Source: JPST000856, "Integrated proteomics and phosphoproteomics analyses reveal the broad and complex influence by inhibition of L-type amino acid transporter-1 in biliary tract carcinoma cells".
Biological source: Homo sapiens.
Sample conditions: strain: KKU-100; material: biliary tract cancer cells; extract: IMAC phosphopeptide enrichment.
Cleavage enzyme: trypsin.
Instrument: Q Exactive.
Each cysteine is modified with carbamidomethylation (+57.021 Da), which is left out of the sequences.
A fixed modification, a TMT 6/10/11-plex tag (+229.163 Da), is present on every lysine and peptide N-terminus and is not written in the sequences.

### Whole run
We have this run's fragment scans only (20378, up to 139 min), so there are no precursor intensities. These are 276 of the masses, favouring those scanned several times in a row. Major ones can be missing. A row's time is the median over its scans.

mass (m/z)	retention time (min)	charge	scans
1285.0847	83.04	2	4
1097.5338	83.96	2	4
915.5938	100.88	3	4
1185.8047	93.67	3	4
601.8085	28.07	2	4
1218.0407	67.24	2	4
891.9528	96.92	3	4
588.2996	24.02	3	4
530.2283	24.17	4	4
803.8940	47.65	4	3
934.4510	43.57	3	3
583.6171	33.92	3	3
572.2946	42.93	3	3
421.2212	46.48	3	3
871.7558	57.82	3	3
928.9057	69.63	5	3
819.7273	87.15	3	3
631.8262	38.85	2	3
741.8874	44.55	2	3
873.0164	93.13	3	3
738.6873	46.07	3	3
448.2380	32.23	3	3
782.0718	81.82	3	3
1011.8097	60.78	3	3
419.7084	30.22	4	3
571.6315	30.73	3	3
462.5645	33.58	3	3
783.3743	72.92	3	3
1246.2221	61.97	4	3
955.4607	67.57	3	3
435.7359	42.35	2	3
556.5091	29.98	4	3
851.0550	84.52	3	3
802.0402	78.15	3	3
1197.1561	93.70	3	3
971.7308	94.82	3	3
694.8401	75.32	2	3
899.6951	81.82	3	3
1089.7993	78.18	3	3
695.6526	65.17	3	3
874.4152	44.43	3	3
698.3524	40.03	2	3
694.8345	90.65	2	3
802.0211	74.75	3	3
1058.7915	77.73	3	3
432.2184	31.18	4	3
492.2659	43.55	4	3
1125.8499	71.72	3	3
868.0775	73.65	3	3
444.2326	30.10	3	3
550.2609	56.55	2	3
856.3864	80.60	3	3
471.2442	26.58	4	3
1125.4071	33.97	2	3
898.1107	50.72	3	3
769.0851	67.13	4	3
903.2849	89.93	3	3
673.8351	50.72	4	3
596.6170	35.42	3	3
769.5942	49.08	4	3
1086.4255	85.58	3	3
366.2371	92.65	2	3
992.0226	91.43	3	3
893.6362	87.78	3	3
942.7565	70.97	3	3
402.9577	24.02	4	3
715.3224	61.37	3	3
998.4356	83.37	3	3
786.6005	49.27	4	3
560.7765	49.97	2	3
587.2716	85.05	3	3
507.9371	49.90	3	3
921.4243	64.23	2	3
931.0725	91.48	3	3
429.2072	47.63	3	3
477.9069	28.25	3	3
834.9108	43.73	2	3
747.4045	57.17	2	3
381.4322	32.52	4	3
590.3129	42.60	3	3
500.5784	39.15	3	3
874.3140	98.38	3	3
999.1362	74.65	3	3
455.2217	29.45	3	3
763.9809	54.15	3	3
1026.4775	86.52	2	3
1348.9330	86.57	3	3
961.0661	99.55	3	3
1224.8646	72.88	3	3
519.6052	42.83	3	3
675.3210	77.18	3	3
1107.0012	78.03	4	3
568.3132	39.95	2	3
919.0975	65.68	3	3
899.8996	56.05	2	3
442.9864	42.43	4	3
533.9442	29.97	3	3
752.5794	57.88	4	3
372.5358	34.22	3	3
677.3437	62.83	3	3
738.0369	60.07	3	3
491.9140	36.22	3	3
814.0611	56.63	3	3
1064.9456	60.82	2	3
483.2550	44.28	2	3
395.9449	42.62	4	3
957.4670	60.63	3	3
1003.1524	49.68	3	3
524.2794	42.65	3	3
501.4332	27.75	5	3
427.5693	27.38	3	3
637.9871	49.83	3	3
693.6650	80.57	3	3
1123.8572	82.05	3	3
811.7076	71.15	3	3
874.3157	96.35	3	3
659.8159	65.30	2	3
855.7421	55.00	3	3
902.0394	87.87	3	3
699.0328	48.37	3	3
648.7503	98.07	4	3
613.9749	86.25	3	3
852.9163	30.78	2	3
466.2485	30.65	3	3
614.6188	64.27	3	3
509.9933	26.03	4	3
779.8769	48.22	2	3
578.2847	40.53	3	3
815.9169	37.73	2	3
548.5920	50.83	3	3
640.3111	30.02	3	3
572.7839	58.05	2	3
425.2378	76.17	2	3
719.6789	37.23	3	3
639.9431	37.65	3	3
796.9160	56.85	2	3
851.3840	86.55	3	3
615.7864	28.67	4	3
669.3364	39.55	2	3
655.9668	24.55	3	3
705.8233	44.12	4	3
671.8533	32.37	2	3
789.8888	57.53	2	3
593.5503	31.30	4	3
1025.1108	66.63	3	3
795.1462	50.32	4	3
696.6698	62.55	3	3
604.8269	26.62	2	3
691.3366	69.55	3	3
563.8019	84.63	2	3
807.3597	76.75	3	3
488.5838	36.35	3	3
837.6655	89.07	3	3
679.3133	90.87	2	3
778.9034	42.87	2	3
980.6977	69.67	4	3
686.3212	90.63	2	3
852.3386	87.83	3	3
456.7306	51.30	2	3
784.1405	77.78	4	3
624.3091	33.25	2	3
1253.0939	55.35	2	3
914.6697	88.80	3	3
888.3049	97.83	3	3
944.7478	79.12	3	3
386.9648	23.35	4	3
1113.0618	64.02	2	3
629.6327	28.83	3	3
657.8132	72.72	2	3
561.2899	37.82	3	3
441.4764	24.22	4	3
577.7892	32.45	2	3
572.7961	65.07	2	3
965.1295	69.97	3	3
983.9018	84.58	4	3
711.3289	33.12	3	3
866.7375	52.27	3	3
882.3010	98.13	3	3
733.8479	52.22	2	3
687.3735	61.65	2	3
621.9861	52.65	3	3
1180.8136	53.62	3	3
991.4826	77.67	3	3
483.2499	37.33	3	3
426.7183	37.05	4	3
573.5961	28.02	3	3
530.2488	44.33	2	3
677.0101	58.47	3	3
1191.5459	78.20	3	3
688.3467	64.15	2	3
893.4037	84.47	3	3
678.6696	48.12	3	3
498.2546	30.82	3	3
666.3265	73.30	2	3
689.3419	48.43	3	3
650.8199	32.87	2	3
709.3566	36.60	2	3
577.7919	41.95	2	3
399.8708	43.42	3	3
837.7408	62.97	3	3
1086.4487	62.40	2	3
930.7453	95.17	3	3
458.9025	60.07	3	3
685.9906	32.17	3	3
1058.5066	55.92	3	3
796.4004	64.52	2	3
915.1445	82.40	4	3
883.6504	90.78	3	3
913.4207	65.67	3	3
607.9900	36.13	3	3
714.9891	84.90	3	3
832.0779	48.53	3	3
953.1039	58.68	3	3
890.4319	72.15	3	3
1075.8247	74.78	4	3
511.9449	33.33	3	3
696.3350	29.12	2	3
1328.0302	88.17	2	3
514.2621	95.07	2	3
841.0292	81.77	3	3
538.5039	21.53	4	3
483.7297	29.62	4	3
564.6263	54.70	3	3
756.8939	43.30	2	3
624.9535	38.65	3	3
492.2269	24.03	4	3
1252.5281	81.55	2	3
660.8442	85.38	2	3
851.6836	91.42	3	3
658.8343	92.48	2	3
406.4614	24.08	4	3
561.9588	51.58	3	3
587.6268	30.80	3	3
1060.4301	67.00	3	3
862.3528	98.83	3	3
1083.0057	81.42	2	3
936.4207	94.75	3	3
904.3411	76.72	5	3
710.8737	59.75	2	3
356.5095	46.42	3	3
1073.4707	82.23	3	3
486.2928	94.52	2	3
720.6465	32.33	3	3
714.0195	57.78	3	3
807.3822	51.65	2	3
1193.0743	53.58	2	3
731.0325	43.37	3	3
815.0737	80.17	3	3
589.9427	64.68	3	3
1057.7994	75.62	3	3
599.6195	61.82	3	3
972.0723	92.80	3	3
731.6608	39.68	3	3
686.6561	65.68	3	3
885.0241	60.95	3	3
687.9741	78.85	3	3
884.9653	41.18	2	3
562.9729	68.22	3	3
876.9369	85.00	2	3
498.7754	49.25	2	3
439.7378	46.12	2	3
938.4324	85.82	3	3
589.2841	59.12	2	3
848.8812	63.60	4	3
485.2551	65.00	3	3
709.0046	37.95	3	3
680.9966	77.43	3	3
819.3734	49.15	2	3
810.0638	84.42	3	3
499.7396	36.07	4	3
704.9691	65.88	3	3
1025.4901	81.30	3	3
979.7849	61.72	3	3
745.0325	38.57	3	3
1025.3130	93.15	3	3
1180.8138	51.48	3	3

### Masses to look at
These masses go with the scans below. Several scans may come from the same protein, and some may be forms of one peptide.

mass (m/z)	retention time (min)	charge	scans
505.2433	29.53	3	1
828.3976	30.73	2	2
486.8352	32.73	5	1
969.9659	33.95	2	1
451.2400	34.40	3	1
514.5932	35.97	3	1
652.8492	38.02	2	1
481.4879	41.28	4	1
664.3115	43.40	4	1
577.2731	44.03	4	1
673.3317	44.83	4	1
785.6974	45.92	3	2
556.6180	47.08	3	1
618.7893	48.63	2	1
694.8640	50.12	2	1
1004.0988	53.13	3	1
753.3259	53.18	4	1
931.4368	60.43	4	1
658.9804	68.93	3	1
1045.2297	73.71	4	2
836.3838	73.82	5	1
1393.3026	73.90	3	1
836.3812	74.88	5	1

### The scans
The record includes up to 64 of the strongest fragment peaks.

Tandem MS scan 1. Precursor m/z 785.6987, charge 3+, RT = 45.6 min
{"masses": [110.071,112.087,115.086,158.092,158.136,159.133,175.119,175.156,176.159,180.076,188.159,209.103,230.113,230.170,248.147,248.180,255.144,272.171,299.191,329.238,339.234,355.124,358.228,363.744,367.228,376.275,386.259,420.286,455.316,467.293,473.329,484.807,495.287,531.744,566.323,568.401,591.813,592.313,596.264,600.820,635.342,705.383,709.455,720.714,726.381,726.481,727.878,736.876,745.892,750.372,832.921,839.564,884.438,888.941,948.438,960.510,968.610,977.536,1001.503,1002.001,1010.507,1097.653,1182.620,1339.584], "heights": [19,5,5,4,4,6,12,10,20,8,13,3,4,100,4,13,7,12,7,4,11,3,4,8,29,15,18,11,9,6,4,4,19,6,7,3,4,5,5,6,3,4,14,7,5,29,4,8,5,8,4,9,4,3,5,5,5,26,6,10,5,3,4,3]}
Fragment ions:
| m/z | ion |
|---|---|
| 175.12 | y1 |
| 272.17 | y2 |
| 726.48 | y4 |
| 363.74 | y4^2 |
| 839.56 | y5 |
| 420.29 | y5^2 |
| 968.61 | y6 |
| 484.81 | y6^2 |
| 1097.65 | y7 |
| 367.23 | b1 |
| 495.29 | b2 |
| 248.15 | b2^2 |
| 566.32 | b3 |
| 158.09 | y1-NH3 |
| 255.14 | y2-NH3 |
| 709.46 | y4-NH3 |
| 705.38 | y10-H3PO4^2 |
| 635.34 | b4-H3PO4 |
| 750.37 | b5-H3PO4 |
| 339.23 | a1 |
| 467.29 | a2 |
| 568.40 | internal LPK |
| 110.07 | H immonium |
| 112.09 | R-NH3 immonium |
| 230.17 | tag ion |
Top hit: HQAS(ph)DS(ph)ENEELPKPR [almost certain]
Source protein: Protein IWS1 homolog (IWS1, Q96ST2)

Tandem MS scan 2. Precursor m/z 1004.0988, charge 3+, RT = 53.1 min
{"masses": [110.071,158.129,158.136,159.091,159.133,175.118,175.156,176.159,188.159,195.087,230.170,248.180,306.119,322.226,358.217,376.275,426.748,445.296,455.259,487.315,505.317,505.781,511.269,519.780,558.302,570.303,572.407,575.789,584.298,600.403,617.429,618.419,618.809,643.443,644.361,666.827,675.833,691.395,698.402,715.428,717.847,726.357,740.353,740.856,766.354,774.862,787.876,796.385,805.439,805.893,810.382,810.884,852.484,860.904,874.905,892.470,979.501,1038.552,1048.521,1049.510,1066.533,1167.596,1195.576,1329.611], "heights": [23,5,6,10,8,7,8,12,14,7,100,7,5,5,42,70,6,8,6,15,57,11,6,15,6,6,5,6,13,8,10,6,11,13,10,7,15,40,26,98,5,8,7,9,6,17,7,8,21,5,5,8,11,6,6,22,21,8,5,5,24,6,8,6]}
Fragment ions:
| m/z | ion |
|---|---|
| 376.28 | y1 |
| 505.32 | y2 |
| 691.40 | y3 |
| 805.44 | y4 |
| 892.47 | y5 |
| 979.50 | y6 |
| 1066.53 | y7 |
| 1195.58 | y8 |
| 487.32 | b2 |
| 600.40 | b3 |
| 715.43 | b4 |
| 358.22 | b4^2 |
| 852.48 | b5 |
| 426.75 | b5^2 |
| 455.26 | b6^2 |
| 1038.55 | b7 |
| 519.78 | b7^2 |
| 1167.60 | b8 |
| 584.30 | b8^2 |
| 1048.52 | y7-H2O |
| 1049.51 | y7-NH3 |
| 698.40 | b4-NH3 |
| 511.27 | b7-NH3^2 |
| 575.79 | b8-NH3^2 |
| 618.81 | b9-H3PO4^2 |
| 675.83 | b10-H3PO4^2 |
| 740.35 | b11-H3PO4^2 |
| 572.41 | a3 |
| 195.09 | internal HG |
| 110.07 | H immonium |
| 159.09 | W immonium |
| 230.17 | tag ion |
| 740.86 | b11-H3PO4^2 isotope |
Top hit: TRLDHGEES(ph)NES(ph)AESSSNWEK [almost certain]
Source protein: SWI/SNF-related matrix-associated actin-dependent regulator of chromatin subfamily A containing DEAD/H box 1 (SMARCAD1, Q9H4L7)

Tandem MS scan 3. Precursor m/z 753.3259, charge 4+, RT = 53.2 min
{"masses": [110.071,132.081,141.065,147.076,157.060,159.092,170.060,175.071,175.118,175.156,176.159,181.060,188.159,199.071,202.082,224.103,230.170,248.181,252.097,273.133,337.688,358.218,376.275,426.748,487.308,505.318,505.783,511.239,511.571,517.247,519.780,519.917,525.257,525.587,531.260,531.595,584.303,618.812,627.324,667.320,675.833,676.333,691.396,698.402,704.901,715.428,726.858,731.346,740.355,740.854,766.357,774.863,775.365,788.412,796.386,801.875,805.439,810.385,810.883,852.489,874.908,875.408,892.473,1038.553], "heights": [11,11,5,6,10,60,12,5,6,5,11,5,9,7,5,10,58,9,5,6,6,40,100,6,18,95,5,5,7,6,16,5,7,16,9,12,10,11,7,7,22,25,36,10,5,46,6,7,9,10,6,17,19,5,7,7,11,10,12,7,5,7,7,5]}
Same neutral mass as scan 2, at another charge and at about the same time. Recurring here: scan 2's b7, b7^2, b8^2, y1, y2, y3, y4 and y5.
Fragment ions:
| m/z | ion |
|---|---|
| 376.28 | y1 |
| 505.32 | y2 |
| 691.40 | y3 |
| 805.44 | y4 |
| 892.47 | y5 |
| 715.43 | b4 |
| 358.22 | b4^2 |
| 852.49 | b5 |
| 426.75 | b5^2 |
| 1038.55 | b7 |
| 519.78 | b7^2 |
| 584.30 | b8^2 |
| 487.31 | y2-H2O |
| 337.69 | y3-NH3^2 |
| 788.41 | y4-NH3 |
| 525.26 | y7-NH3^2 |
| 698.40 | b4-NH3 |
| 618.81 | b9-H3PO4^2 |
| 675.83 | b10-H3PO4^2 |
| 740.36 | b11-H3PO4^2 |
| 147.08 | internal SS-CO |
| 157.06 | internal SS-H2O |
| 175.07 | internal SS |
| 202.08 | internal SN |
| 110.07 | H immonium |
| 159.09 | W immonium |
| 230.17 | tag ion |
| 676.33 | b10-H3PO4^2 isotope |
| 740.85 | b11-H3PO4^2 isotope |
Top hit: TRLDHGEES(ph)NES(ph)AESSSNWEK [about even]; TRLDHGEES(ph)NESAES(ph)SSNWEK [less likely]; TRLDHGEES(ph)NESAESS(ph)SNWEK [less likely]
Localization is not certain.
Source protein: SWI/SNF-related matrix-associated actin-dependent regulator of chromatin subfamily A containing DEAD/H box 1 (SMARCAD1, Q9H4L7)

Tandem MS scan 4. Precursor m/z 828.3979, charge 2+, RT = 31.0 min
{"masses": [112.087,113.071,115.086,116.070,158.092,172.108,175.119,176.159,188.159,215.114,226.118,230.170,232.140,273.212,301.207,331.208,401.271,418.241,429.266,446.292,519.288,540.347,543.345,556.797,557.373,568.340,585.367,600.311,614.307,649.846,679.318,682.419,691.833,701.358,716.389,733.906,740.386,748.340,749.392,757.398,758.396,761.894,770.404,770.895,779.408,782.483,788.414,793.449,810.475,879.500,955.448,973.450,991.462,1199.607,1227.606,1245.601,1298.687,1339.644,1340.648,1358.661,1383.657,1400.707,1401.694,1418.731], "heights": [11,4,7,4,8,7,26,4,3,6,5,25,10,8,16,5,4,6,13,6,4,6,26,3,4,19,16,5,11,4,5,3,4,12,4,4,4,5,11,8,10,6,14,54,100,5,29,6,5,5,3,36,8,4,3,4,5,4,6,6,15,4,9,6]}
Fragment ions:
| m/z | ion |
|---|---|
| 175.12 | y1 |
| 232.14 | y2 |
| 331.21 | y3 |
| 418.24 | y4 |
| 519.29 | y5 |
| 679.32 | y6 |
| 301.21 | b1 |
| 429.27 | b2 |
| 585.37 | b3 |
| 682.42 | b4 |
| 810.48 | b5 |
| 158.09 | y1-NH3 |
| 215.11 | y2-NH3 |
| 748.34 | y7-H3PO4 |
| 973.45 | y9-H3PO4 |
| 568.34 | b3-NH3 |
| 793.45 | b5-NH3 |
| 879.50 | b6-H3PO4 |
| 1227.61 | b9-H3PO4 |
| 614.31 | b9-H3PO4^2 |
| 273.21 | a1 |
| 401.27 | a2 |
| 557.37 | a3 |
| 782.48 | a5 |
| 779.41 | precursor-H3PO4^2 |
| 226.12 | internal PQ |
| 112.09 | R-NH3 immonium |
| 230.17 | tag ion |
Top hit: AQRPQS(ph)CTSVGR [almost certain]
Source protein: G2 and S phase-expressed protein 1 (GTSE1, Q9NYZ3)

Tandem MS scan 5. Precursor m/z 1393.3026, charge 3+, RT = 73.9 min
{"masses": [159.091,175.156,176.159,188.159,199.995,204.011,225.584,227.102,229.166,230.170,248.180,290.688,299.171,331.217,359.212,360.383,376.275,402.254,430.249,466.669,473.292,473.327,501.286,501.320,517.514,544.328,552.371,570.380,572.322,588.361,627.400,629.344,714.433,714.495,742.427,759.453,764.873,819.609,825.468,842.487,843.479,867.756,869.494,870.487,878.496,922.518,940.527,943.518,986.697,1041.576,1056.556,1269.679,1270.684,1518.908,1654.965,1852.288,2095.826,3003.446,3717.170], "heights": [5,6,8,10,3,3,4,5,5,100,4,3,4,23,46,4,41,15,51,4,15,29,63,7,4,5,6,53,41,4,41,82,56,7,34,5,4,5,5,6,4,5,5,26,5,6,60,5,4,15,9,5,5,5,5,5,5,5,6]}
Fragment ions:
| m/z | ion |
|---|---|
| 376.28 | y1 |
| 473.33 | y2 |
| 570.38 | y3 |
| 627.40 | y4 |
| 714.43 | y5 |
| 843.48 | y6 |
| 940.53 | y7 |
| 1041.58 | y8 |
| 1269.68 | y10 |
| 878.50 | y12^2 |
| 359.21 | b1 |
| 430.25 | b2 |
| 501.29 | b3 |
| 572.32 | b4 |
| 629.34 | b5 |
| 742.43 | b6 |
| 870.49 | b7 |
| 1056.56 | b8 |
| 552.37 | y3-H2O |
| 825.47 | y6-H2O |
| 922.52 | y7-H2O |
| 869.49 | y12-H2O^2 |
| 331.22 | a1 |
| 402.25 | a2 |
| 473.29 | a3 |
| 544.33 | a4 |
| 842.49 | a7 |
| 227.10 | internal PE |
| 299.17 | internal GIQ |
| 159.09 | W immonium |
| 230.17 | tag ion |
| 1270.68 | y10 isotope |
Top hit: EAAAGIQWS(ph)EEET(ph)EDEEEEKEVTPESGPPK [almost certain]
Source protein: 28S rRNA (cytosine(4447)-C(5))-methyltransferase (NOP2, P46087)

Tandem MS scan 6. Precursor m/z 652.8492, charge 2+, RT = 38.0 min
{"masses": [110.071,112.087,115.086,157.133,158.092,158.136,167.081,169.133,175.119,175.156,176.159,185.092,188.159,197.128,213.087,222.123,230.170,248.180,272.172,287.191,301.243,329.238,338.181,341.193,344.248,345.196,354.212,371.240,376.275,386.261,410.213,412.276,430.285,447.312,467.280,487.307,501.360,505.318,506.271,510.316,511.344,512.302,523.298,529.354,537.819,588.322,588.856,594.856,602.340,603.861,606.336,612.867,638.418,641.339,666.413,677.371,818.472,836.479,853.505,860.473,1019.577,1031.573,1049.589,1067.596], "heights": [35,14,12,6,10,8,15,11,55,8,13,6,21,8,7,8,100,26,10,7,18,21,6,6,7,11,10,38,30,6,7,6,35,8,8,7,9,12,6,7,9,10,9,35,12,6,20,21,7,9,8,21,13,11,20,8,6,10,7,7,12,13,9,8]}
Fragment ions:
| m/z | ion |
|---|---|
| 175.12 | y1 |
| 371.24 | y3 |
| 329.24 | b1 |
| 430.29 | b2 |
| 529.35 | b3 |
| 666.41 | b4 |
| 158.09 | y1-NH3 |
| 354.21 | y3-NH3 |
| 412.28 | b2-H2O |
| 511.34 | b3-H2O |
| 836.48 | b6-H3PO4 |
| 301.24 | a1 |
| 501.36 | a3 |
| 638.42 | a4 |
| 603.86 | precursor-H3PO4^2 |
| 338.18 | internal TVH |
| 110.07 | H immonium |
| 112.09 | R-NH3 immonium |
| 230.17 | tag ion |
Top hit: VTVHST(ph)PVR [highly likely]; VTVHS(ph)TPVR [less likely]
Localization is not certain.
Source protein: G2 and S phase-expressed protein 1 (GTSE1, Q9NYZ3)

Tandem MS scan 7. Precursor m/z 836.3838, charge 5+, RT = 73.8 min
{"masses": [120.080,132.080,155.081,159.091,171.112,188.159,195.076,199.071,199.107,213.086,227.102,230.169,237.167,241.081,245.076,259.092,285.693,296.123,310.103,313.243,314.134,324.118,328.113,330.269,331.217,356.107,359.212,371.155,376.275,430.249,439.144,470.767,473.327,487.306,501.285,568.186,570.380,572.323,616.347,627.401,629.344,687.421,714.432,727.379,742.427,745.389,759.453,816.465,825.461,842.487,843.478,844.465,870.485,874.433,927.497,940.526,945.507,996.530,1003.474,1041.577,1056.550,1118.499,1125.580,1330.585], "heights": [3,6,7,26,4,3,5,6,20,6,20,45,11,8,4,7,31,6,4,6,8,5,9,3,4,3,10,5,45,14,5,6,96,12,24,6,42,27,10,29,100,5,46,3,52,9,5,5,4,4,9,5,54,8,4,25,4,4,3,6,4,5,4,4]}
The same neutral mass as scan 5, in a different charge state and at about the same time. Shared peaks include that scan's y1, y2, y3, y4, y5, y6, y7 and y8.
Fragment ions:
| m/z | ion |
|---|---|
| 376.28 | y1 |
| 473.33 | y2 |
| 237.17 | y2^2 |
| 570.38 | y3 |
| 285.69 | y3^2 |
| 627.40 | y4 |
| 714.43 | y5 |
| 843.48 | y6 |
| 940.53 | y7 |
| 470.77 | y7^2 |
| 1041.58 | y8 |
| 359.21 | b1 |
| 430.25 | b2 |
| 501.29 | b3 |
| 572.32 | b4 |
| 629.34 | b5 |
| 742.43 | b6 |
| 870.49 | b7 |
| 825.46 | y6-H2O |
| 1125.58 | b9-H3PO4 |
| 331.22 | a1 |
| 842.49 | a7 |
| 155.08 | internal GP |
| 171.11 | internal GI |
| 199.11 | internal TP |
| 227.10 | internal PE |
| 241.08 | internal EE-H2O |
| 245.08 | internal ED |
| 259.09 | internal EE |
| 296.12 | internal PES-H2O |
| 314.13 | internal PES |
| 371.16 | internal PESG |
| 487.31 | internal EK |
| 616.35 | internal EEK |
| 687.42 | internal KEVT |
| 745.39 | internal EEEK |
| 159.09 | W immonium |
| 230.17 | tag ion |
Top hit: EAAAGIQWS(ph)EEET(ph)EDEEEEKEVTPESGPPK [more likely than not]; EAAAGIQWS(ph)EEETEDEEEEKEVT(ph)PESGPPK [less likely]; EAAAGIQWSEEET(ph)EDEEEEKEVT(ph)PESGPPK [less likely]
Localization is not certain.
Source protein: 28S rRNA (cytosine(4447)-C(5))-methyltransferase (NOP2, P46087)

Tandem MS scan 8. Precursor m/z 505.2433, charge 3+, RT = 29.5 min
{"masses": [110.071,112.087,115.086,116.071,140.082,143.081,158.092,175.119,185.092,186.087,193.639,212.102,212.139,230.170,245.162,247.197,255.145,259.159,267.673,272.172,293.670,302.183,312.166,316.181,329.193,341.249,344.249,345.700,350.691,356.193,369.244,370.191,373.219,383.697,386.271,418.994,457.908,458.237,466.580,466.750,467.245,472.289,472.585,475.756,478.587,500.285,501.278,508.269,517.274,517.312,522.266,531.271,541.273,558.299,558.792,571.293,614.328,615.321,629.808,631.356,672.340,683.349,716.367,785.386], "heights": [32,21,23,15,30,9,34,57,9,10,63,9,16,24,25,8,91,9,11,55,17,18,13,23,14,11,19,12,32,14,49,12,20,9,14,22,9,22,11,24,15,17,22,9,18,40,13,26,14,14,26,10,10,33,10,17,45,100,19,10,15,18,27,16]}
Fragment ions:
| m/z | ion |
|---|---|
| 175.12 | y1 |
| 272.17 | y2 |
| 373.22 | y3 |
| 501.28 | y4 |
| 558.30 | y5 |
| 615.32 | y6 |
| 716.37 | y7 |
| 386.27 | b1 |
| 193.64 | b1^2 |
| 517.31 | b2 |
| 259.16 | b2^2 |
| 631.36 | b3 |
| 316.18 | b3^2 |
| 158.09 | y1-NH3 |
| 255.15 | y2-NH3 |
| 356.19 | y3-NH3 |
| 541.27 | y5-NH3 |
| 785.39 | y8-H3PO4 |
| 500.29 | b2-NH3 |
| 614.33 | b3-NH3 |
| 350.69 | b4-H3PO4^2 |
| 458.24 | b7-H3PO4^2 |
| 522.27 | b8-H3PO4^2 |
| 472.59 | precursor-H3PO4^3 |
| 186.09 | internal GQ |
| 112.09 | R-NH3 immonium |
| 230.17 | tag ion |
Top hit: RMNS(ph)TGGQTPR [almost certain]
Source protein: Protein IWS1 homolog (IWS1, Q96ST2)

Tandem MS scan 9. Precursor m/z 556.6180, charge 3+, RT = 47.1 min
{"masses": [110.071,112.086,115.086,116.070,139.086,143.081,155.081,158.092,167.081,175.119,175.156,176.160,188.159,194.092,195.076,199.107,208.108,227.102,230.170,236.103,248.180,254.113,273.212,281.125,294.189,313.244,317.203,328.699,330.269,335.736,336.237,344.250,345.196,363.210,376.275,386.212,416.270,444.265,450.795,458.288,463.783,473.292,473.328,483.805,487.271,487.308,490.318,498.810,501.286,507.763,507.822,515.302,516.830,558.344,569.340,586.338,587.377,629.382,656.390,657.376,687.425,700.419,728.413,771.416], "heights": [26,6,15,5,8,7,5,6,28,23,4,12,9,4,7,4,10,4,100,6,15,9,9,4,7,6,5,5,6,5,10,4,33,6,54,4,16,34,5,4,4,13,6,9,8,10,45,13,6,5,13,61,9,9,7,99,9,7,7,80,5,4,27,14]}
Fragment ions:
| m/z | ion |
|---|---|
| 376.28 | y1 |
| 490.32 | y2 |
| 294.19 | y3^2 |
| 345.20 | b1 |
| 444.27 | b2 |
| 515.30 | b3 |
| 586.34 | b4 |
| 657.38 | b5 |
| 728.41 | b6 |
| 473.29 | y2-NH3 |
| 656.39 | y4-H3PO4 |
| 328.70 | y4-H3PO4^2 |
| 771.42 | y5-H3PO4 |
| 386.21 | y5-H3PO4^2 |
| 317.20 | a1 |
| 416.27 | a2 |
| 487.31 | a3 |
| 558.34 | a4 |
| 629.38 | a5 |
| 700.42 | a6 |
| 115.09 | internal AA-CO |
| 143.08 | internal AA |
| 230.17 | tag ion |
Top hit: DVAAAAADS(ph)PNK [almost certain]
Source protein: Asparagine synthetase domain-containing protein 1 (ASNSD1, Q9NWL6)

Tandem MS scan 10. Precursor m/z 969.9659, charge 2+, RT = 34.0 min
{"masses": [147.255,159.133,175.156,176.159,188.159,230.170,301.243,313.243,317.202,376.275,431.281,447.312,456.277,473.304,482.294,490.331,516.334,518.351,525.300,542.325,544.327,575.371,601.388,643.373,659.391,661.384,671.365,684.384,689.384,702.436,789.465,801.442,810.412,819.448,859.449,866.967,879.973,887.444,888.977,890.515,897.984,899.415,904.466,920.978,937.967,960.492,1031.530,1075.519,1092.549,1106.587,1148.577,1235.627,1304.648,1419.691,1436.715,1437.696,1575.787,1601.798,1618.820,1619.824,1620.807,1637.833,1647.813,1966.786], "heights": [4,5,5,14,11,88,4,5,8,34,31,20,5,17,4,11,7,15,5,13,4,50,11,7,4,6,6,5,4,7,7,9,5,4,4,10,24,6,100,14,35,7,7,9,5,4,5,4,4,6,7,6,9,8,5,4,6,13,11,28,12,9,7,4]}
Fragment ions:
| m/z | ion |
|---|---|
| 376.28 | y1 |
| 447.31 | y2 |
| 518.35 | y3 |
| 317.20 | b1 |
| 473.30 | b2 |
| 689.38 | b4 |
| 601.39 | y4-CH4SO |
| 702.44 | y5-CH4SO |
| 789.47 | y6-CH4SO |
| 890.52 | y7-CH4SO |
| 456.28 | b2-NH3 |
| 542.33 | b3-H2O |
| 671.37 | b4-H2O |
| 887.44 | b6-H3PO4 |
| 1075.52 | b8-H3PO4 |
| 661.38 | a4 |
| 920.98 | precursor-H3PO4^2 |
| 937.97 | precursor-CH4SO^2 |
| 230.17 | tag ion |
Top hit: SRSES(ph)ETSTM(ox)AAK [about even]; SRSESETS(ph)TM(ox)AAK [less likely]; SRS(ph)ESETSTM(ox)AAK [less likely]; SRSESET(ph)STM(ox)AAK [less likely]
Localization is not certain.
Source protein: Protein ARK2N (ARK2N, Q96B23)

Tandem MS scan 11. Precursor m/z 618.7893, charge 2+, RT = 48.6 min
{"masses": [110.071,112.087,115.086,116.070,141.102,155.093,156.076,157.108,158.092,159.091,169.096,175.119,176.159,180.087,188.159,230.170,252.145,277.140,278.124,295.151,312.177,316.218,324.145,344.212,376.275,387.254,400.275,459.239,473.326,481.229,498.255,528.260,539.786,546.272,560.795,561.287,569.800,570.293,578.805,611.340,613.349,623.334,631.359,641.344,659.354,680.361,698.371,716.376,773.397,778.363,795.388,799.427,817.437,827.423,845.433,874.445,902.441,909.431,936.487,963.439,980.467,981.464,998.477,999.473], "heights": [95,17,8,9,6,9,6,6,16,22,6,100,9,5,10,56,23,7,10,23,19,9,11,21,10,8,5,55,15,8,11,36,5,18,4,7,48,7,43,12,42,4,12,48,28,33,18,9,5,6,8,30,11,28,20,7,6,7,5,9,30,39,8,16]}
Fragment ions:
| m/z | ion |
|---|---|
| 175.12 | y1 |
| 312.18 | y2 |
| 498.26 | y3 |
| 611.34 | y4 |
| 344.21 | b1 |
| 459.24 | b2 |
| 157.11 | y1-H2O |
| 158.09 | y1-NH3 |
| 295.15 | y2-NH3 |
| 481.23 | y3-NH3 |
| 680.36 | y5-H3PO4 |
| 795.39 | y6-H3PO4 |
| 528.26 | b3-H3PO4 |
| 641.34 | b4-H3PO4 |
| 827.42 | b5-H3PO4 |
| 316.22 | a1 |
| 569.80 | precursor-H3PO4^2 |
| 324.15 | internal WH |
| 110.07 | H immonium |
| 112.09 | R-NH3 immonium |
| 159.09 | W immonium |
| 230.17 | tag ion |
Top hit: NDS(ph)LWHR [almost certain]
Source protein: Mitochondrial fission factor (MFF, Q9GZY8)

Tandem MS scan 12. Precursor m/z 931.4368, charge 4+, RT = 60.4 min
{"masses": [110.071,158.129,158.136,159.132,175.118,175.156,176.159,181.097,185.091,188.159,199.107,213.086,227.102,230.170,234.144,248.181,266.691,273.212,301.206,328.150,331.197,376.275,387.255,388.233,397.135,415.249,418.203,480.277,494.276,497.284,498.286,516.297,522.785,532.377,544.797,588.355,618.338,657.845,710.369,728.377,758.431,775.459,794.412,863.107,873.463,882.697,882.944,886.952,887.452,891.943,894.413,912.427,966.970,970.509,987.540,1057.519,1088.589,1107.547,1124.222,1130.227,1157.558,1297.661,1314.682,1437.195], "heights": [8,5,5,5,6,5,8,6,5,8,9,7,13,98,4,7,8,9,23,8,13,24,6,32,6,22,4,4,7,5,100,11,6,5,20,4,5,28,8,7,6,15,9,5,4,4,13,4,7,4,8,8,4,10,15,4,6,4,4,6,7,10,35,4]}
Fragment ions:
| m/z | ion |
|---|---|
| 376.28 | y1 |
| 532.38 | y2 |
| 266.69 | y2^2 |
| 775.46 | y4 |
| 388.23 | y4^2 |
| 987.54 | y6 |
| 494.28 | y6^2 |
| 1088.59 | y7 |
| 544.80 | y7^2 |
| 1314.68 | y9 |
| 657.85 | y9^2 |
| 794.41 | y12^2 |
| 966.97 | y15^2 |
| 301.21 | b1 |
| 415.25 | b2 |
| 516.30 | b3 |
| 728.38 | b5 |
| 758.43 | y4-NH3 |
| 873.46 | y5-NH3 |
| 970.51 | y6-NH3 |
| 1297.66 | y9-NH3 |
| 498.29 | b3-H2O |
| 710.37 | b5-H2O |
| 912.43 | b7-H3PO4 |
| 273.21 | a1 |
| 387.26 | a2 |
| 181.10 | internal TP-H2O |
| 185.09 | internal PD-CO |
| 199.11 | internal TP |
| 213.09 | internal PD |
| 227.10 | internal PE |
| 328.15 | internal PET |
| 588.36 | internal EKT |
| 230.17 | tag ion |
Top hit: ANTPDS(ph)DIT(ph)EKTEDSSVPETPDNERK [more likely than not]; ANTPDS(ph)DITEKT(ph)EDSSVPETPDNERK [less likely]; ANT(ph)PDSDIT(ph)EKTEDSSVPETPDNERK [less likely]
Localization is not certain.
Source protein: SWI/SNF-related matrix-associated actin-dependent regulator of chromatin subfamily A containing DEAD/H box 1 (SMARCAD1, Q9H4L7)

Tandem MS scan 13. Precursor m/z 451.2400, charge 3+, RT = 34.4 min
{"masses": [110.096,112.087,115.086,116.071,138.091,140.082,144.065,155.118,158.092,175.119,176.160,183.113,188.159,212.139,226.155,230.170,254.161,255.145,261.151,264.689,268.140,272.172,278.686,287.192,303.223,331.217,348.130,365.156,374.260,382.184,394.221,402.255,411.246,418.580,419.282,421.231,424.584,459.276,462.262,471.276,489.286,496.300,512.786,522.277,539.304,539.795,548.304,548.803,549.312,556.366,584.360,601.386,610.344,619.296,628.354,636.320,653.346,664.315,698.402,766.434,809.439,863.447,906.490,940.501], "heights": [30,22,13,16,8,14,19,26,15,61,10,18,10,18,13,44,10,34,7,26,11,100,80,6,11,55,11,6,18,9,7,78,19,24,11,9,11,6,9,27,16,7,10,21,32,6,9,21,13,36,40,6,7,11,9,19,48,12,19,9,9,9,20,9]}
Fragment ions:
| m/z | ion |
|---|---|
| 175.12 | y1 |
| 272.17 | y2 |
| 331.22 | b1 |
| 402.26 | b2 |
| 158.09 | y1-NH3 |
| 254.16 | y2-H2O |
| 255.15 | y2-NH3 |
| 411.25 | y3-NH3 |
| 539.30 | y4-NH3 |
| 653.35 | y5-NH3 |
| 766.43 | y6-NH3 |
| 462.26 | y8-H3PO4^2 |
| 471.28 | b3-H3PO4 |
| 584.36 | b4-H3PO4 |
| 664.32 | b4-H2O |
| 698.40 | b5-H3PO4 |
| 303.22 | a1 |
| 374.26 | a2 |
| 418.58 | precursor-H3PO4^3 |
| 112.09 | R-NH3 immonium |
| 230.17 | tag ion |
Top hit: TAS(ph)LNQRPR [almost certain]
Source protein: Abl interactor 1 (ABI1, Q8IZP0)

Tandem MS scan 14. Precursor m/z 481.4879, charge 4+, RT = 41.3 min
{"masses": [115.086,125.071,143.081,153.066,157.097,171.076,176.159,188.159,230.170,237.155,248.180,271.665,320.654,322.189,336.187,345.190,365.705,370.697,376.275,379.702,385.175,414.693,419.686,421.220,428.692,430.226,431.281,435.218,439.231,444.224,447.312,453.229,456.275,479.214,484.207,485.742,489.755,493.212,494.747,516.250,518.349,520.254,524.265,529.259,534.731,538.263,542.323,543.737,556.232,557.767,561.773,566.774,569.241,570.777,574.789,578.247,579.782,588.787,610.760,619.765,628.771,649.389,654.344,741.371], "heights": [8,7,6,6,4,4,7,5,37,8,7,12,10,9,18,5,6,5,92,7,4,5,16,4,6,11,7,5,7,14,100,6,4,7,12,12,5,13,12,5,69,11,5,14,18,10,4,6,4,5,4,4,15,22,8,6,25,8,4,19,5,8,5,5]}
Fragment ions:
| m/z | ion |
|---|---|
| 376.28 | y1 |
| 447.31 | y2 |
| 518.35 | y3 |
| 649.39 | y4 |
| 237.16 | b2^2 |
| 320.65 | b3^2 |
| 385.18 | b4^2 |
| 428.69 | b5^2 |
| 493.21 | b6^2 |
| 543.74 | b7^2 |
| 456.28 | b2-NH3 |
| 542.32 | b3-H3PO4 |
| 271.67 | b3-H3PO4^2 |
| 336.19 | b4-H3PO4^2 |
| 379.70 | b5-H3PO4^2 |
| 419.69 | b5-H2O^2 |
| 444.22 | b6-H3PO4^2 |
| 484.21 | b6-H2O^2 |
| 494.75 | b7-H3PO4^2 |
| 534.73 | b7-H2O^2 |
| 538.26 | b8-H3PO4^2 |
| 578.25 | b8-H2O^2 |
| 588.79 | b9-H3PO4^2 |
| 628.77 | b9-H2O^2 |
| 115.09 | internal AA-CO |
| 143.08 | internal AA |
| 230.17 | tag ion |
Top hit: SRS(ph)ESETSTMAAK [highly likely]; S(ph)RSESETSTMAAK [less likely]
Localization is not certain.
Source protein: Protein ARK2N (ARK2N, Q96B23)

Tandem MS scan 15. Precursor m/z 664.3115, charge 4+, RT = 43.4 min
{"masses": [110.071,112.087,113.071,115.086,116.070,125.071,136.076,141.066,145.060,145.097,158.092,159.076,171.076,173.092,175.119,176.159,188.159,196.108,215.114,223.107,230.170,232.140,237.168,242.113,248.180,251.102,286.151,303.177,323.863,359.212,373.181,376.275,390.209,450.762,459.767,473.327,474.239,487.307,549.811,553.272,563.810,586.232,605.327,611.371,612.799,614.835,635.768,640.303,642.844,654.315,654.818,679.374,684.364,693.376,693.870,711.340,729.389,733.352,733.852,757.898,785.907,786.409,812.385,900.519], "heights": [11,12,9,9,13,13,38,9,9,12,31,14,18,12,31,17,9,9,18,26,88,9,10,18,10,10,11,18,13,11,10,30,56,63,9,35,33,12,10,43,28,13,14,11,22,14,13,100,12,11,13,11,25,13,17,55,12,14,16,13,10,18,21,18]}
Fragment ions:
| m/z | ion |
|---|---|
| 175.12 | y1 |
| 232.14 | y2 |
| 303.18 | y3 |
| 390.21 | y4 |
| 553.27 | y5 |
| 640.30 | y6 |
| 711.34 | y7 |
| 812.39 | y8 |
| 359.21 | b1 |
| 474.24 | b2 |
| 612.80 | b6^2 |
| 158.09 | y1-NH3 |
| 215.11 | y2-NH3 |
| 286.15 | y3-NH3 |
| 373.18 | y4-NH3 |
| 900.52 | b4-H3PO4 |
| 450.76 | b4-H3PO4^2 |
| 563.81 | b6-H3PO4^2 |
| 654.32 | b7-H2O^2 |
| 642.84 | b8-H3PO4^2 |
| 733.35 | b9-H2O^2 |
| 785.91 | b12-H3PO4^2 |
| 141.07 | internal TG-H2O |
| 145.06 | internal GS |
| 145.10 | internal TA-CO |
| 159.08 | internal TG |
| 173.09 | internal TA |
| 223.11 | internal SY-CO |
| 251.10 | internal SY |
| 112.09 | R-NH3 immonium |
| 136.08 | Y immonium |
| 230.17 | tag ion |
| 654.82 | b7-H2O^2 isotope |
| 733.85 | b9-H2O^2 isotope |
| 786.41 | b12-H3PO4^2 isotope |
Top hit: EDKS(ph)PETGTAGGSSTASYSAGR [almost certain]
Source protein: Biorientation of chromosomes in cell division protein 1-like 1 (BOD1L1, Q8NFC6)

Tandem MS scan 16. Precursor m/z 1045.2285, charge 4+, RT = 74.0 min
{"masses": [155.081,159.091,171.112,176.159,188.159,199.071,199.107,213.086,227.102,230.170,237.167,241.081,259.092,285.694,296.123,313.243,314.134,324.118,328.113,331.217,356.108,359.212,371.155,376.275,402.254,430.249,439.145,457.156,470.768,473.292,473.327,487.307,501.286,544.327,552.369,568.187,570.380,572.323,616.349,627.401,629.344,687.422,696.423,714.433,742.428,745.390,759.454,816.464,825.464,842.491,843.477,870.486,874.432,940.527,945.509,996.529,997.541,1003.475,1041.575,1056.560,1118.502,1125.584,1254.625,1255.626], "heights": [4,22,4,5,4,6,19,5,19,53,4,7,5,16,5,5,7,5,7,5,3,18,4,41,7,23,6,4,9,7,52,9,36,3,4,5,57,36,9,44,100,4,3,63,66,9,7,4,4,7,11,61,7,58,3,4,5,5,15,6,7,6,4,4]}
The same neutral mass as scan 5, at another charge and at about the same time. Shared peaks include that scan's y1, y2, y3, y4, y5, y6, y7 and y8.
Fragment ions:
| m/z | ion |
|---|---|
| 376.28 | y1 |
| 473.33 | y2 |
| 237.17 | y2^2 |
| 570.38 | y3 |
| 285.69 | y3^2 |
| 627.40 | y4 |
| 714.43 | y5 |
| 843.48 | y6 |
| 940.53 | y7 |
| 470.77 | y7^2 |
| 1041.58 | y8 |
| 359.21 | b1 |
| 430.25 | b2 |
| 501.29 | b3 |
| 572.32 | b4 |
| 629.34 | b5 |
| 742.43 | b6 |
| 870.49 | b7 |
| 1056.56 | b8 |
| 552.37 | y3-H2O |
| 696.42 | y5-H2O |
| 825.46 | y6-H2O |
| 1125.58 | b9-H3PO4 |
| 1254.63 | b10-H3PO4 |
| 331.22 | a1 |
| 402.25 | a2 |
| 473.29 | a3 |
| 544.33 | a4 |
| 842.49 | a7 |
| 155.08 | internal GP |
| 171.11 | internal GI |
| 199.11 | internal TP |
| 227.10 | internal PE |
| 241.08 | internal EE-H2O |
| 259.09 | internal EE |
| 296.12 | internal PES-H2O |
| 314.13 | internal PES |
| 371.16 | internal PESG |
| 487.31 | internal EK |
| 616.35 | internal EEK |
| 687.42 | internal KEVT |
| 745.39 | internal EEEK |
| 159.09 | W immonium |
| 230.17 | tag ion |
| 1255.63 | b10-H3PO4 isotope |
Top hit: EAAAGIQWS(ph)EEET(ph)EDEEEEKEVTPESGPPK [highly likely]; EAAAGIQWS(ph)EEETEDEEEEKEVT(ph)PESGPPK [less likely]
Localization is not certain.
Source protein: 28S rRNA (cytosine(4447)-C(5))-methyltransferase (NOP2, P46087)

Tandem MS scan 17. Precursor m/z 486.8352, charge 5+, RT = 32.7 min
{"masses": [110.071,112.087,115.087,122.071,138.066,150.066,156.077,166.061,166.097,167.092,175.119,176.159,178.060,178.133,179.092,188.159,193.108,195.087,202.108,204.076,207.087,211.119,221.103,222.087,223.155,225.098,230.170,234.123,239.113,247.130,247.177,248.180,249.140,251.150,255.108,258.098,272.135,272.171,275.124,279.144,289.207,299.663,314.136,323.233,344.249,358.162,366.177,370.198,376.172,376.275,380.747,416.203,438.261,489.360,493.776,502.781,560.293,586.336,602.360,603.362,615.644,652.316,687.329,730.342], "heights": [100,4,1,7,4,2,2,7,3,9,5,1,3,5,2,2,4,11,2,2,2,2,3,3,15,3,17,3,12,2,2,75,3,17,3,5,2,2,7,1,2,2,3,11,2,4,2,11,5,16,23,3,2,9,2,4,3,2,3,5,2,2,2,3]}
Fragment ions:
| m/z | ion |
|---|---|
| 376.28 | y1 |
| 489.36 | y2 |
| 323.23 | y3^2 |
| 380.75 | y4^2 |
| 438.26 | y5^2 |
| 502.78 | y6^2 |
| 560.29 | y7^2 |
| 493.78 | y6-H2O^2 |
| 652.32 | y9-H3PO4^2 |
| 110.07 | H immonium |
| 112.09 | R-NH3 immonium |
| 230.17 | tag ion |
Top hit: THHLHSSS(ph)DDEDDRLK [less likely]; THHLHS(ph)SSDDEDDRLK [less likely]; THHLHSS(ph)SDDEDDRLK [less likely]; T(ph)HHLHSSSDDEDDRLK [less likely]
Localization is not certain.
Source protein: Serine/threonine-protein phosphatase 6 regulatory subunit 1 (PPP6R1, Q9UPN7), if the peptide is right

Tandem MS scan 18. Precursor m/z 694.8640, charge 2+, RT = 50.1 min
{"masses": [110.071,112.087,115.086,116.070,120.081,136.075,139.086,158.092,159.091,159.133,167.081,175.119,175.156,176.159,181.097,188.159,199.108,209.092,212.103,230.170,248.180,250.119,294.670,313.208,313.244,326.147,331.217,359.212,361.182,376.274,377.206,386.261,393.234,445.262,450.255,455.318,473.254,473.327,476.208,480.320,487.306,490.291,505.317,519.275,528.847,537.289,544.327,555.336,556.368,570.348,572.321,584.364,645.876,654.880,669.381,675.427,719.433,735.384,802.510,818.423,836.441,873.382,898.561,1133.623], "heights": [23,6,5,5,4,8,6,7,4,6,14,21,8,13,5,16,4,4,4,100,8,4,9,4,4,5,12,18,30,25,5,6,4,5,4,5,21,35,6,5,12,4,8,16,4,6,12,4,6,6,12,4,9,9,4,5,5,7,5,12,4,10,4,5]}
Fragment ions:
| m/z | ion |
|---|---|
| 376.27 | y1 |
| 473.33 | y2 |
| 359.21 | b1 |
| 473.25 | b2 |
| 572.32 | b3 |
| 735.38 | b4 |
| 455.32 | y2-H2O |
| 556.37 | y3-H3PO4 |
| 719.43 | y4-H3PO4 |
| 818.42 | b5-H3PO4 |
| 331.22 | a1 |
| 445.26 | a2 |
| 544.33 | a3 |
| 645.88 | precursor-H3PO4^2 |
| 136.08 | Y immonium |
| 230.17 | tag ion |
Top hit: ENVYT(ph)PK [almost certain]
Source protein: Maternal embryonic leucine zipper kinase (MELK, Q14680)

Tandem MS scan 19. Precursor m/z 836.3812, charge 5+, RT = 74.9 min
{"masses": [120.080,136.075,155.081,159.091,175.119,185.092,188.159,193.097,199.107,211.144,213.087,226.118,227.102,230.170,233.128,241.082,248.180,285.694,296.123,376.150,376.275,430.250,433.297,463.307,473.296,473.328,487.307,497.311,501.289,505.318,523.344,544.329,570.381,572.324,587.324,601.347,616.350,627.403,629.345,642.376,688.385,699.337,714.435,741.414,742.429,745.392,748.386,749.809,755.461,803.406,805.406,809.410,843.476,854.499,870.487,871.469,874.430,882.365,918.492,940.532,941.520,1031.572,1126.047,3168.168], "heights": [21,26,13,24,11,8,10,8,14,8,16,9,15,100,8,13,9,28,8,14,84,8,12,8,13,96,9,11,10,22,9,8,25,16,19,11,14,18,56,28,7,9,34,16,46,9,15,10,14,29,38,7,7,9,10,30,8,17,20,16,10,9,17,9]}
Same neutral mass as scan 16, at another charge. A modification may sit on another residue here, which would move the fragments between the two sites. The peaks in common include scan 16's y1, y2, y3, y3^2, y4, y5, y6 and y7.
Fragment ions:
| m/z | ion |
|---|---|
| 376.28 | y1 |
| 473.33 | y2 |
| 570.38 | y3 |
| 285.69 | y3^2 |
| 627.40 | y4 |
| 714.44 | y5 |
| 843.48 | y6 |
| 940.53 | y7 |
| 430.25 | b2 |
| 501.29 | b3 |
| 572.32 | b4 |
| 629.35 | b5 |
| 742.43 | b6 |
| 870.49 | b7 |
| 473.30 | a3 |
| 544.33 | a4 |
| 601.35 | a5 |
| 155.08 | internal GP |
| 199.11 | internal PE-CO |
| 227.10 | internal PE |
| 487.31 | internal EK |
| 616.35 | internal EEK |
| 745.39 | internal EEEK |
| 159.09 | W immonium |
| 230.17 | tag ion |
Top hit: EAAAGIQWS(ph)EEETEDEEEEKEVT(ph)PESGPPK [about even]; EAAAGIQWSEEET(ph)EDEEEEKEVT(ph)PESGPPK [less likely]; EAAAGIQWS(ph)EEET(ph)EDEEEEKEVTPESGPPK [less likely]
Localization is not certain.
Source protein: 28S rRNA (cytosine(4447)-C(5))-methyltransferase (NOP2, P46087)

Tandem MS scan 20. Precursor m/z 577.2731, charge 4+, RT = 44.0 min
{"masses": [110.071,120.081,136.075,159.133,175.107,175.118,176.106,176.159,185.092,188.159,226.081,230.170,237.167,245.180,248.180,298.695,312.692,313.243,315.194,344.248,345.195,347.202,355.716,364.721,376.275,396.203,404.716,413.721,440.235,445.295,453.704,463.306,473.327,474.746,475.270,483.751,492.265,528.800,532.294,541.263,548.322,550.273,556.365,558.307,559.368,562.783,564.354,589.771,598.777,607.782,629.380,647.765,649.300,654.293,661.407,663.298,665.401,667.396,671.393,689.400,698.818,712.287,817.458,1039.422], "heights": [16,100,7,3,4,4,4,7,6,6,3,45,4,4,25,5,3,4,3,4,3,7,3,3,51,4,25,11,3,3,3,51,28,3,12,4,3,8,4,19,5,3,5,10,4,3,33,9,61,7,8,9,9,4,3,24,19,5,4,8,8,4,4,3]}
Fragment ions:
| m/z | ion |
|---|---|
| 376.28 | y1 |
| 463.31 | y2 |
| 564.35 | y3 |
| 665.40 | y4 |
| 312.69 | b3^2 |
| 453.70 | b5^2 |
| 647.77 | b9^2 |
| 712.29 | b10^2 |
| 445.30 | y2-H2O |
| 347.20 | b4-H3PO4^2 |
| 404.72 | b5-H3PO4^2 |
| 440.24 | b6-H3PO4^2 |
| 483.75 | b7-H3PO4^2 |
| 541.26 | b8-H3PO4^2 |
| 598.78 | b9-H3PO4^2 |
| 663.30 | b10-H3PO4^2 |
| 698.82 | b11-H3PO4^2 |
| 110.07 | H immonium |
| 120.08 | F immonium |
| 230.17 | tag ion |
Top hit: RTHS(ph)DASDDEAFTTSK [highly likely]; RT(ph)HSDASDDEAFTTSK [less likely]
Localization is not certain.
Source protein: Rho GTPase-activating protein 5 (ARHGAP5, Q13017)

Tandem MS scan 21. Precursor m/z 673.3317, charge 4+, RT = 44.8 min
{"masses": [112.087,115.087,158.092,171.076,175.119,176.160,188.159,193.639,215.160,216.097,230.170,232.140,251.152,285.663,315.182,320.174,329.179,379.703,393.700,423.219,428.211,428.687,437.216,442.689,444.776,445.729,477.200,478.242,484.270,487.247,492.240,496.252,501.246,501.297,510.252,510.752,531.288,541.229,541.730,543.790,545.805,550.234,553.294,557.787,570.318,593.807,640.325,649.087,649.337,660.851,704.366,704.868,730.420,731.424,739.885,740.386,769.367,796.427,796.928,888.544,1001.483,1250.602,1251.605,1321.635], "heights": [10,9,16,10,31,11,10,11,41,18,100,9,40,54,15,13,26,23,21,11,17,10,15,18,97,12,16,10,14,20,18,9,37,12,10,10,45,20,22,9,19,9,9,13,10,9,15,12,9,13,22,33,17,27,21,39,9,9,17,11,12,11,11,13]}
Fragment ions:
| m/z | ion |
|---|---|
| 175.12 | y1 |
| 232.14 | y2 |
| 531.29 | y5 |
| 888.54 | y6 |
| 444.78 | y6^2 |
| 545.81 | y8^2 |
| 660.85 | y10^2 |
| 704.37 | y11^2 |
| 739.89 | y12^2 |
| 796.43 | y13^2 |
| 193.64 | b1^2 |
| 501.30 | b2 |
| 251.15 | b2^2 |
| 442.69 | b5^2 |
| 550.23 | b7^2 |
| 158.09 | y1-NH3 |
| 484.27 | b2-NH3 |
| 570.32 | b3-H3PO4 |
| 285.66 | b3-H3PO4^2 |
| 329.18 | b4-H3PO4^2 |
| 393.70 | b5-H3PO4^2 |
| 437.22 | b6-H3PO4^2 |
| 477.20 | b6-H2O^2 |
| 1001.48 | b7-H3PO4 |
| 501.25 | b7-H3PO4^2 |
| 541.23 | b7-H2O^2 |
| 557.79 | b8-H3PO4^2 |
| 216.10 | internal SQ |
| 112.09 | R-NH3 immonium |
| 230.17 | tag ion |
| 541.73 | b7-H2O^2 isotope |
| 704.87 | y11^2 isotope |
Top hit: RDS(ph)SESQLASTESDKPTTGR [highly likely]; RDSS(ph)ESQLASTESDKPTTGR [less likely]
Localization is not certain.
Source protein: Protein ARK2N (ARK2N, Q96B23)

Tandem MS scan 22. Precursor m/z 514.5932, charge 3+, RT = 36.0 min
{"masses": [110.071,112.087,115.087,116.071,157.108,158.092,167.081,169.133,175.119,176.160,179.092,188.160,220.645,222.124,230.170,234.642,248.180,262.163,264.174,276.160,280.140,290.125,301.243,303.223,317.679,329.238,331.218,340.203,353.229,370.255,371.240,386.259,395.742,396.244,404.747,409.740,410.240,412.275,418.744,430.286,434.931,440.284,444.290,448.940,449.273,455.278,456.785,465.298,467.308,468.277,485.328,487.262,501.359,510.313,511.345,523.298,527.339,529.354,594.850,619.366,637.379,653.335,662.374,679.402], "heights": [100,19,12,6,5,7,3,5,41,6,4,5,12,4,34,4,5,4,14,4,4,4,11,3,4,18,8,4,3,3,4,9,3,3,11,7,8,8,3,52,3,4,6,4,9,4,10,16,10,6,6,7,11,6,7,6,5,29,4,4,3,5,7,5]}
Fragment ions:
| m/z | ion |
|---|---|
| 175.12 | y1 |
| 331.22 | y2 |
| 430.29 | y3 |
| 527.34 | y4 |
| 264.17 | y4^2 |
| 329.24 | b1 |
| 157.11 | y1-H2O |
| 158.09 | y1-NH3 |
| 510.31 | y4-NH3 |
| 412.28 | b2-H3PO4 |
| 511.35 | b3-H3PO4 |
| 301.24 | a1 |
| 353.23 | internal PVR |
| 110.07 | H immonium |
| 112.09 | R-NH3 immonium |
| 230.17 | tag ion |
Top hit: VT(ph)VHST(ph)PVRR selected as M+1 [about even]; VTVHS(ph)T(ph)PVRR selected as M+1 [about even]; VT(ph)VHS(ph)TPVRR selected as M+1 [less likely]
Localization is not certain.
Source protein: G2 and S phase-expressed protein 1 (GTSE1, Q9NYZ3)

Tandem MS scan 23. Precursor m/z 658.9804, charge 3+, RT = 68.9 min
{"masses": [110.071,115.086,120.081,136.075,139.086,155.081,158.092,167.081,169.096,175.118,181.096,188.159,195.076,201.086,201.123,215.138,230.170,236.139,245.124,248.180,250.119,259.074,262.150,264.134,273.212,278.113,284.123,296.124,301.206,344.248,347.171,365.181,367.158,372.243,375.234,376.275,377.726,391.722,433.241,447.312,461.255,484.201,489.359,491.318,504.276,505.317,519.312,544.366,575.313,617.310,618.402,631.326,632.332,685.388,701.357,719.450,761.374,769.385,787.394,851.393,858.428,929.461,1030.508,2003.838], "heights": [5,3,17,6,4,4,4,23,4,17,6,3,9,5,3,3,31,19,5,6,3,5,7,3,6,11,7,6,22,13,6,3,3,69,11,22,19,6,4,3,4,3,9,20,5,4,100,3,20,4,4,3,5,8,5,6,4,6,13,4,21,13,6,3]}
Fragment ions:
| m/z | ion |
|---|---|
| 175.12 | y1 |
| 262.15 | y2 |
| 375.23 | y3 |
| 504.28 | y4 |
| 575.31 | y5 |
| 851.39 | y7 |
| 301.21 | b1 |
| 372.24 | b2 |
| 519.31 | b3 |
| 158.09 | y1-NH3 |
| 245.12 | y2-NH3 |
| 787.39 | y7-CH4SO |
| 858.43 | y8-CH4SO |
| 929.46 | y9-CH4SO |
| 1030.51 | y10-CH4SO |
| 685.39 | b5-H3PO4 |
| 273.21 | a1 |
| 344.25 | a2 |
| 491.32 | a3 |
| 201.09 | internal AE |
| 201.12 | internal IS |
| 120.08 | F immonium |
| 230.17 | tag ion |
Top hit: AAFPS(ph)PTAAEM(ox)AEISR selected as M+1 [highly likely]
Source protein: Mitochondrial fission factor (MFF, Q9GZY8)

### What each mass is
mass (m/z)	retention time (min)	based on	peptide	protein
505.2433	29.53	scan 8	RMNS(ph)TGGQTPR	IWS1
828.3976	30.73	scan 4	AQRPQS(ph)CTSVGR	GTSE1
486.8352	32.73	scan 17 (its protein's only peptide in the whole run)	THHLHSSS(ph)DDEDDRLK (only a guess)	PPP6R1, if the peptide is right (rests on one peptide)
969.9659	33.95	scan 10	SRSES(ph)ETSTM(ox)AAK (site uncertain)	ARK2N
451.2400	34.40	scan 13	TAS(ph)LNQRPR	ABI1
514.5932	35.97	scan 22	VT(ph)VHST(ph)PVRR selected as M+1 (site uncertain)	GTSE1
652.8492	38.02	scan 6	VTVHST(ph)PVR (site uncertain)	GTSE1
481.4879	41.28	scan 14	SRS(ph)ESETSTMAAK (site uncertain)	ARK2N
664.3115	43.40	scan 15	EDKS(ph)PETGTAGGSSTASYSAGR	BOD1L1
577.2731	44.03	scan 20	RTHS(ph)DASDDEAFTTSK (site uncertain)	ARHGAP5
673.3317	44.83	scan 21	RDS(ph)SESQLASTESDKPTTGR (site uncertain)	ARK2N
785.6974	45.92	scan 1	HQAS(ph)DS(ph)ENEELPKPR	IWS1
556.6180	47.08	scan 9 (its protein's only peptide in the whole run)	DVAAAAADS(ph)PNK	ASNSD1 (rests on one peptide)
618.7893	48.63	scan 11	NDS(ph)LWHR	MFF
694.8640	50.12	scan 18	ENVYT(ph)PK	MELK
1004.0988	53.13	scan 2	TRLDHGEES(ph)NES(ph)AESSSNWEK	SMARCAD1
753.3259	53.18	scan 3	TRLDHGEES(ph)NES(ph)AESSSNWEK (site uncertain)	SMARCAD1
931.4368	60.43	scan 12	ANTPDS(ph)DIT(ph)EKTEDSSVPETPDNERK (site uncertain)	SMARCAD1
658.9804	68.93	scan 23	AAFPS(ph)PTAAEM(ox)AEISR selected as M+1	MFF
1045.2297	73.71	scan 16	EAAAGIQWS(ph)EEET(ph)EDEEEEKEVTPESGPPK (site uncertain)	NOP2
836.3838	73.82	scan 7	EAAAGIQWS(ph)EEET(ph)EDEEEEKEVTPESGPPK (site uncertain)	NOP2
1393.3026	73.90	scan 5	EAAAGIQWS(ph)EEET(ph)EDEEEEKEVTPESGPPK	NOP2
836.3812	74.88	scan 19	EAAAGIQWS(ph)EEETEDEEEEKEVT(ph)PESGPPK (site uncertain)	NOP2

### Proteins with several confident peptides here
- Scans 1 and 8: 2 peptides of Protein IWS1 homolog (IWS1, Q96ST2). These scans cover residues 232-246 and 717-727 of its 819 residues.
- Scans 2, 3 and 12: 2 peptides of SWI/SNF-related matrix-associated actin-dependent regulator of chromatin subfamily A containing DEAD/H box 1 (SMARCAD1, Q9H4L7). These scans cover residues 52-77 and 231-251 of its 1026 residues.
- Scans 4, 6 and 22: 3 peptides of G2 and S phase-expressed protein 1 (GTSE1, Q9NYZ3). These scans cover residues 491-512 of its 739 residues.
- Scans 10, 14 and 21: 2 peptides of Protein ARK2N (ARK2N, Q96B23). These scans cover residues 64-83 and 143-155 of its 404 residues.
- Scans 11 and 23: 2 peptides of Mitochondrial fission factor (MFF, Q9GZY8). These scans cover residues 17-32 and 170-176 of its 342 residues.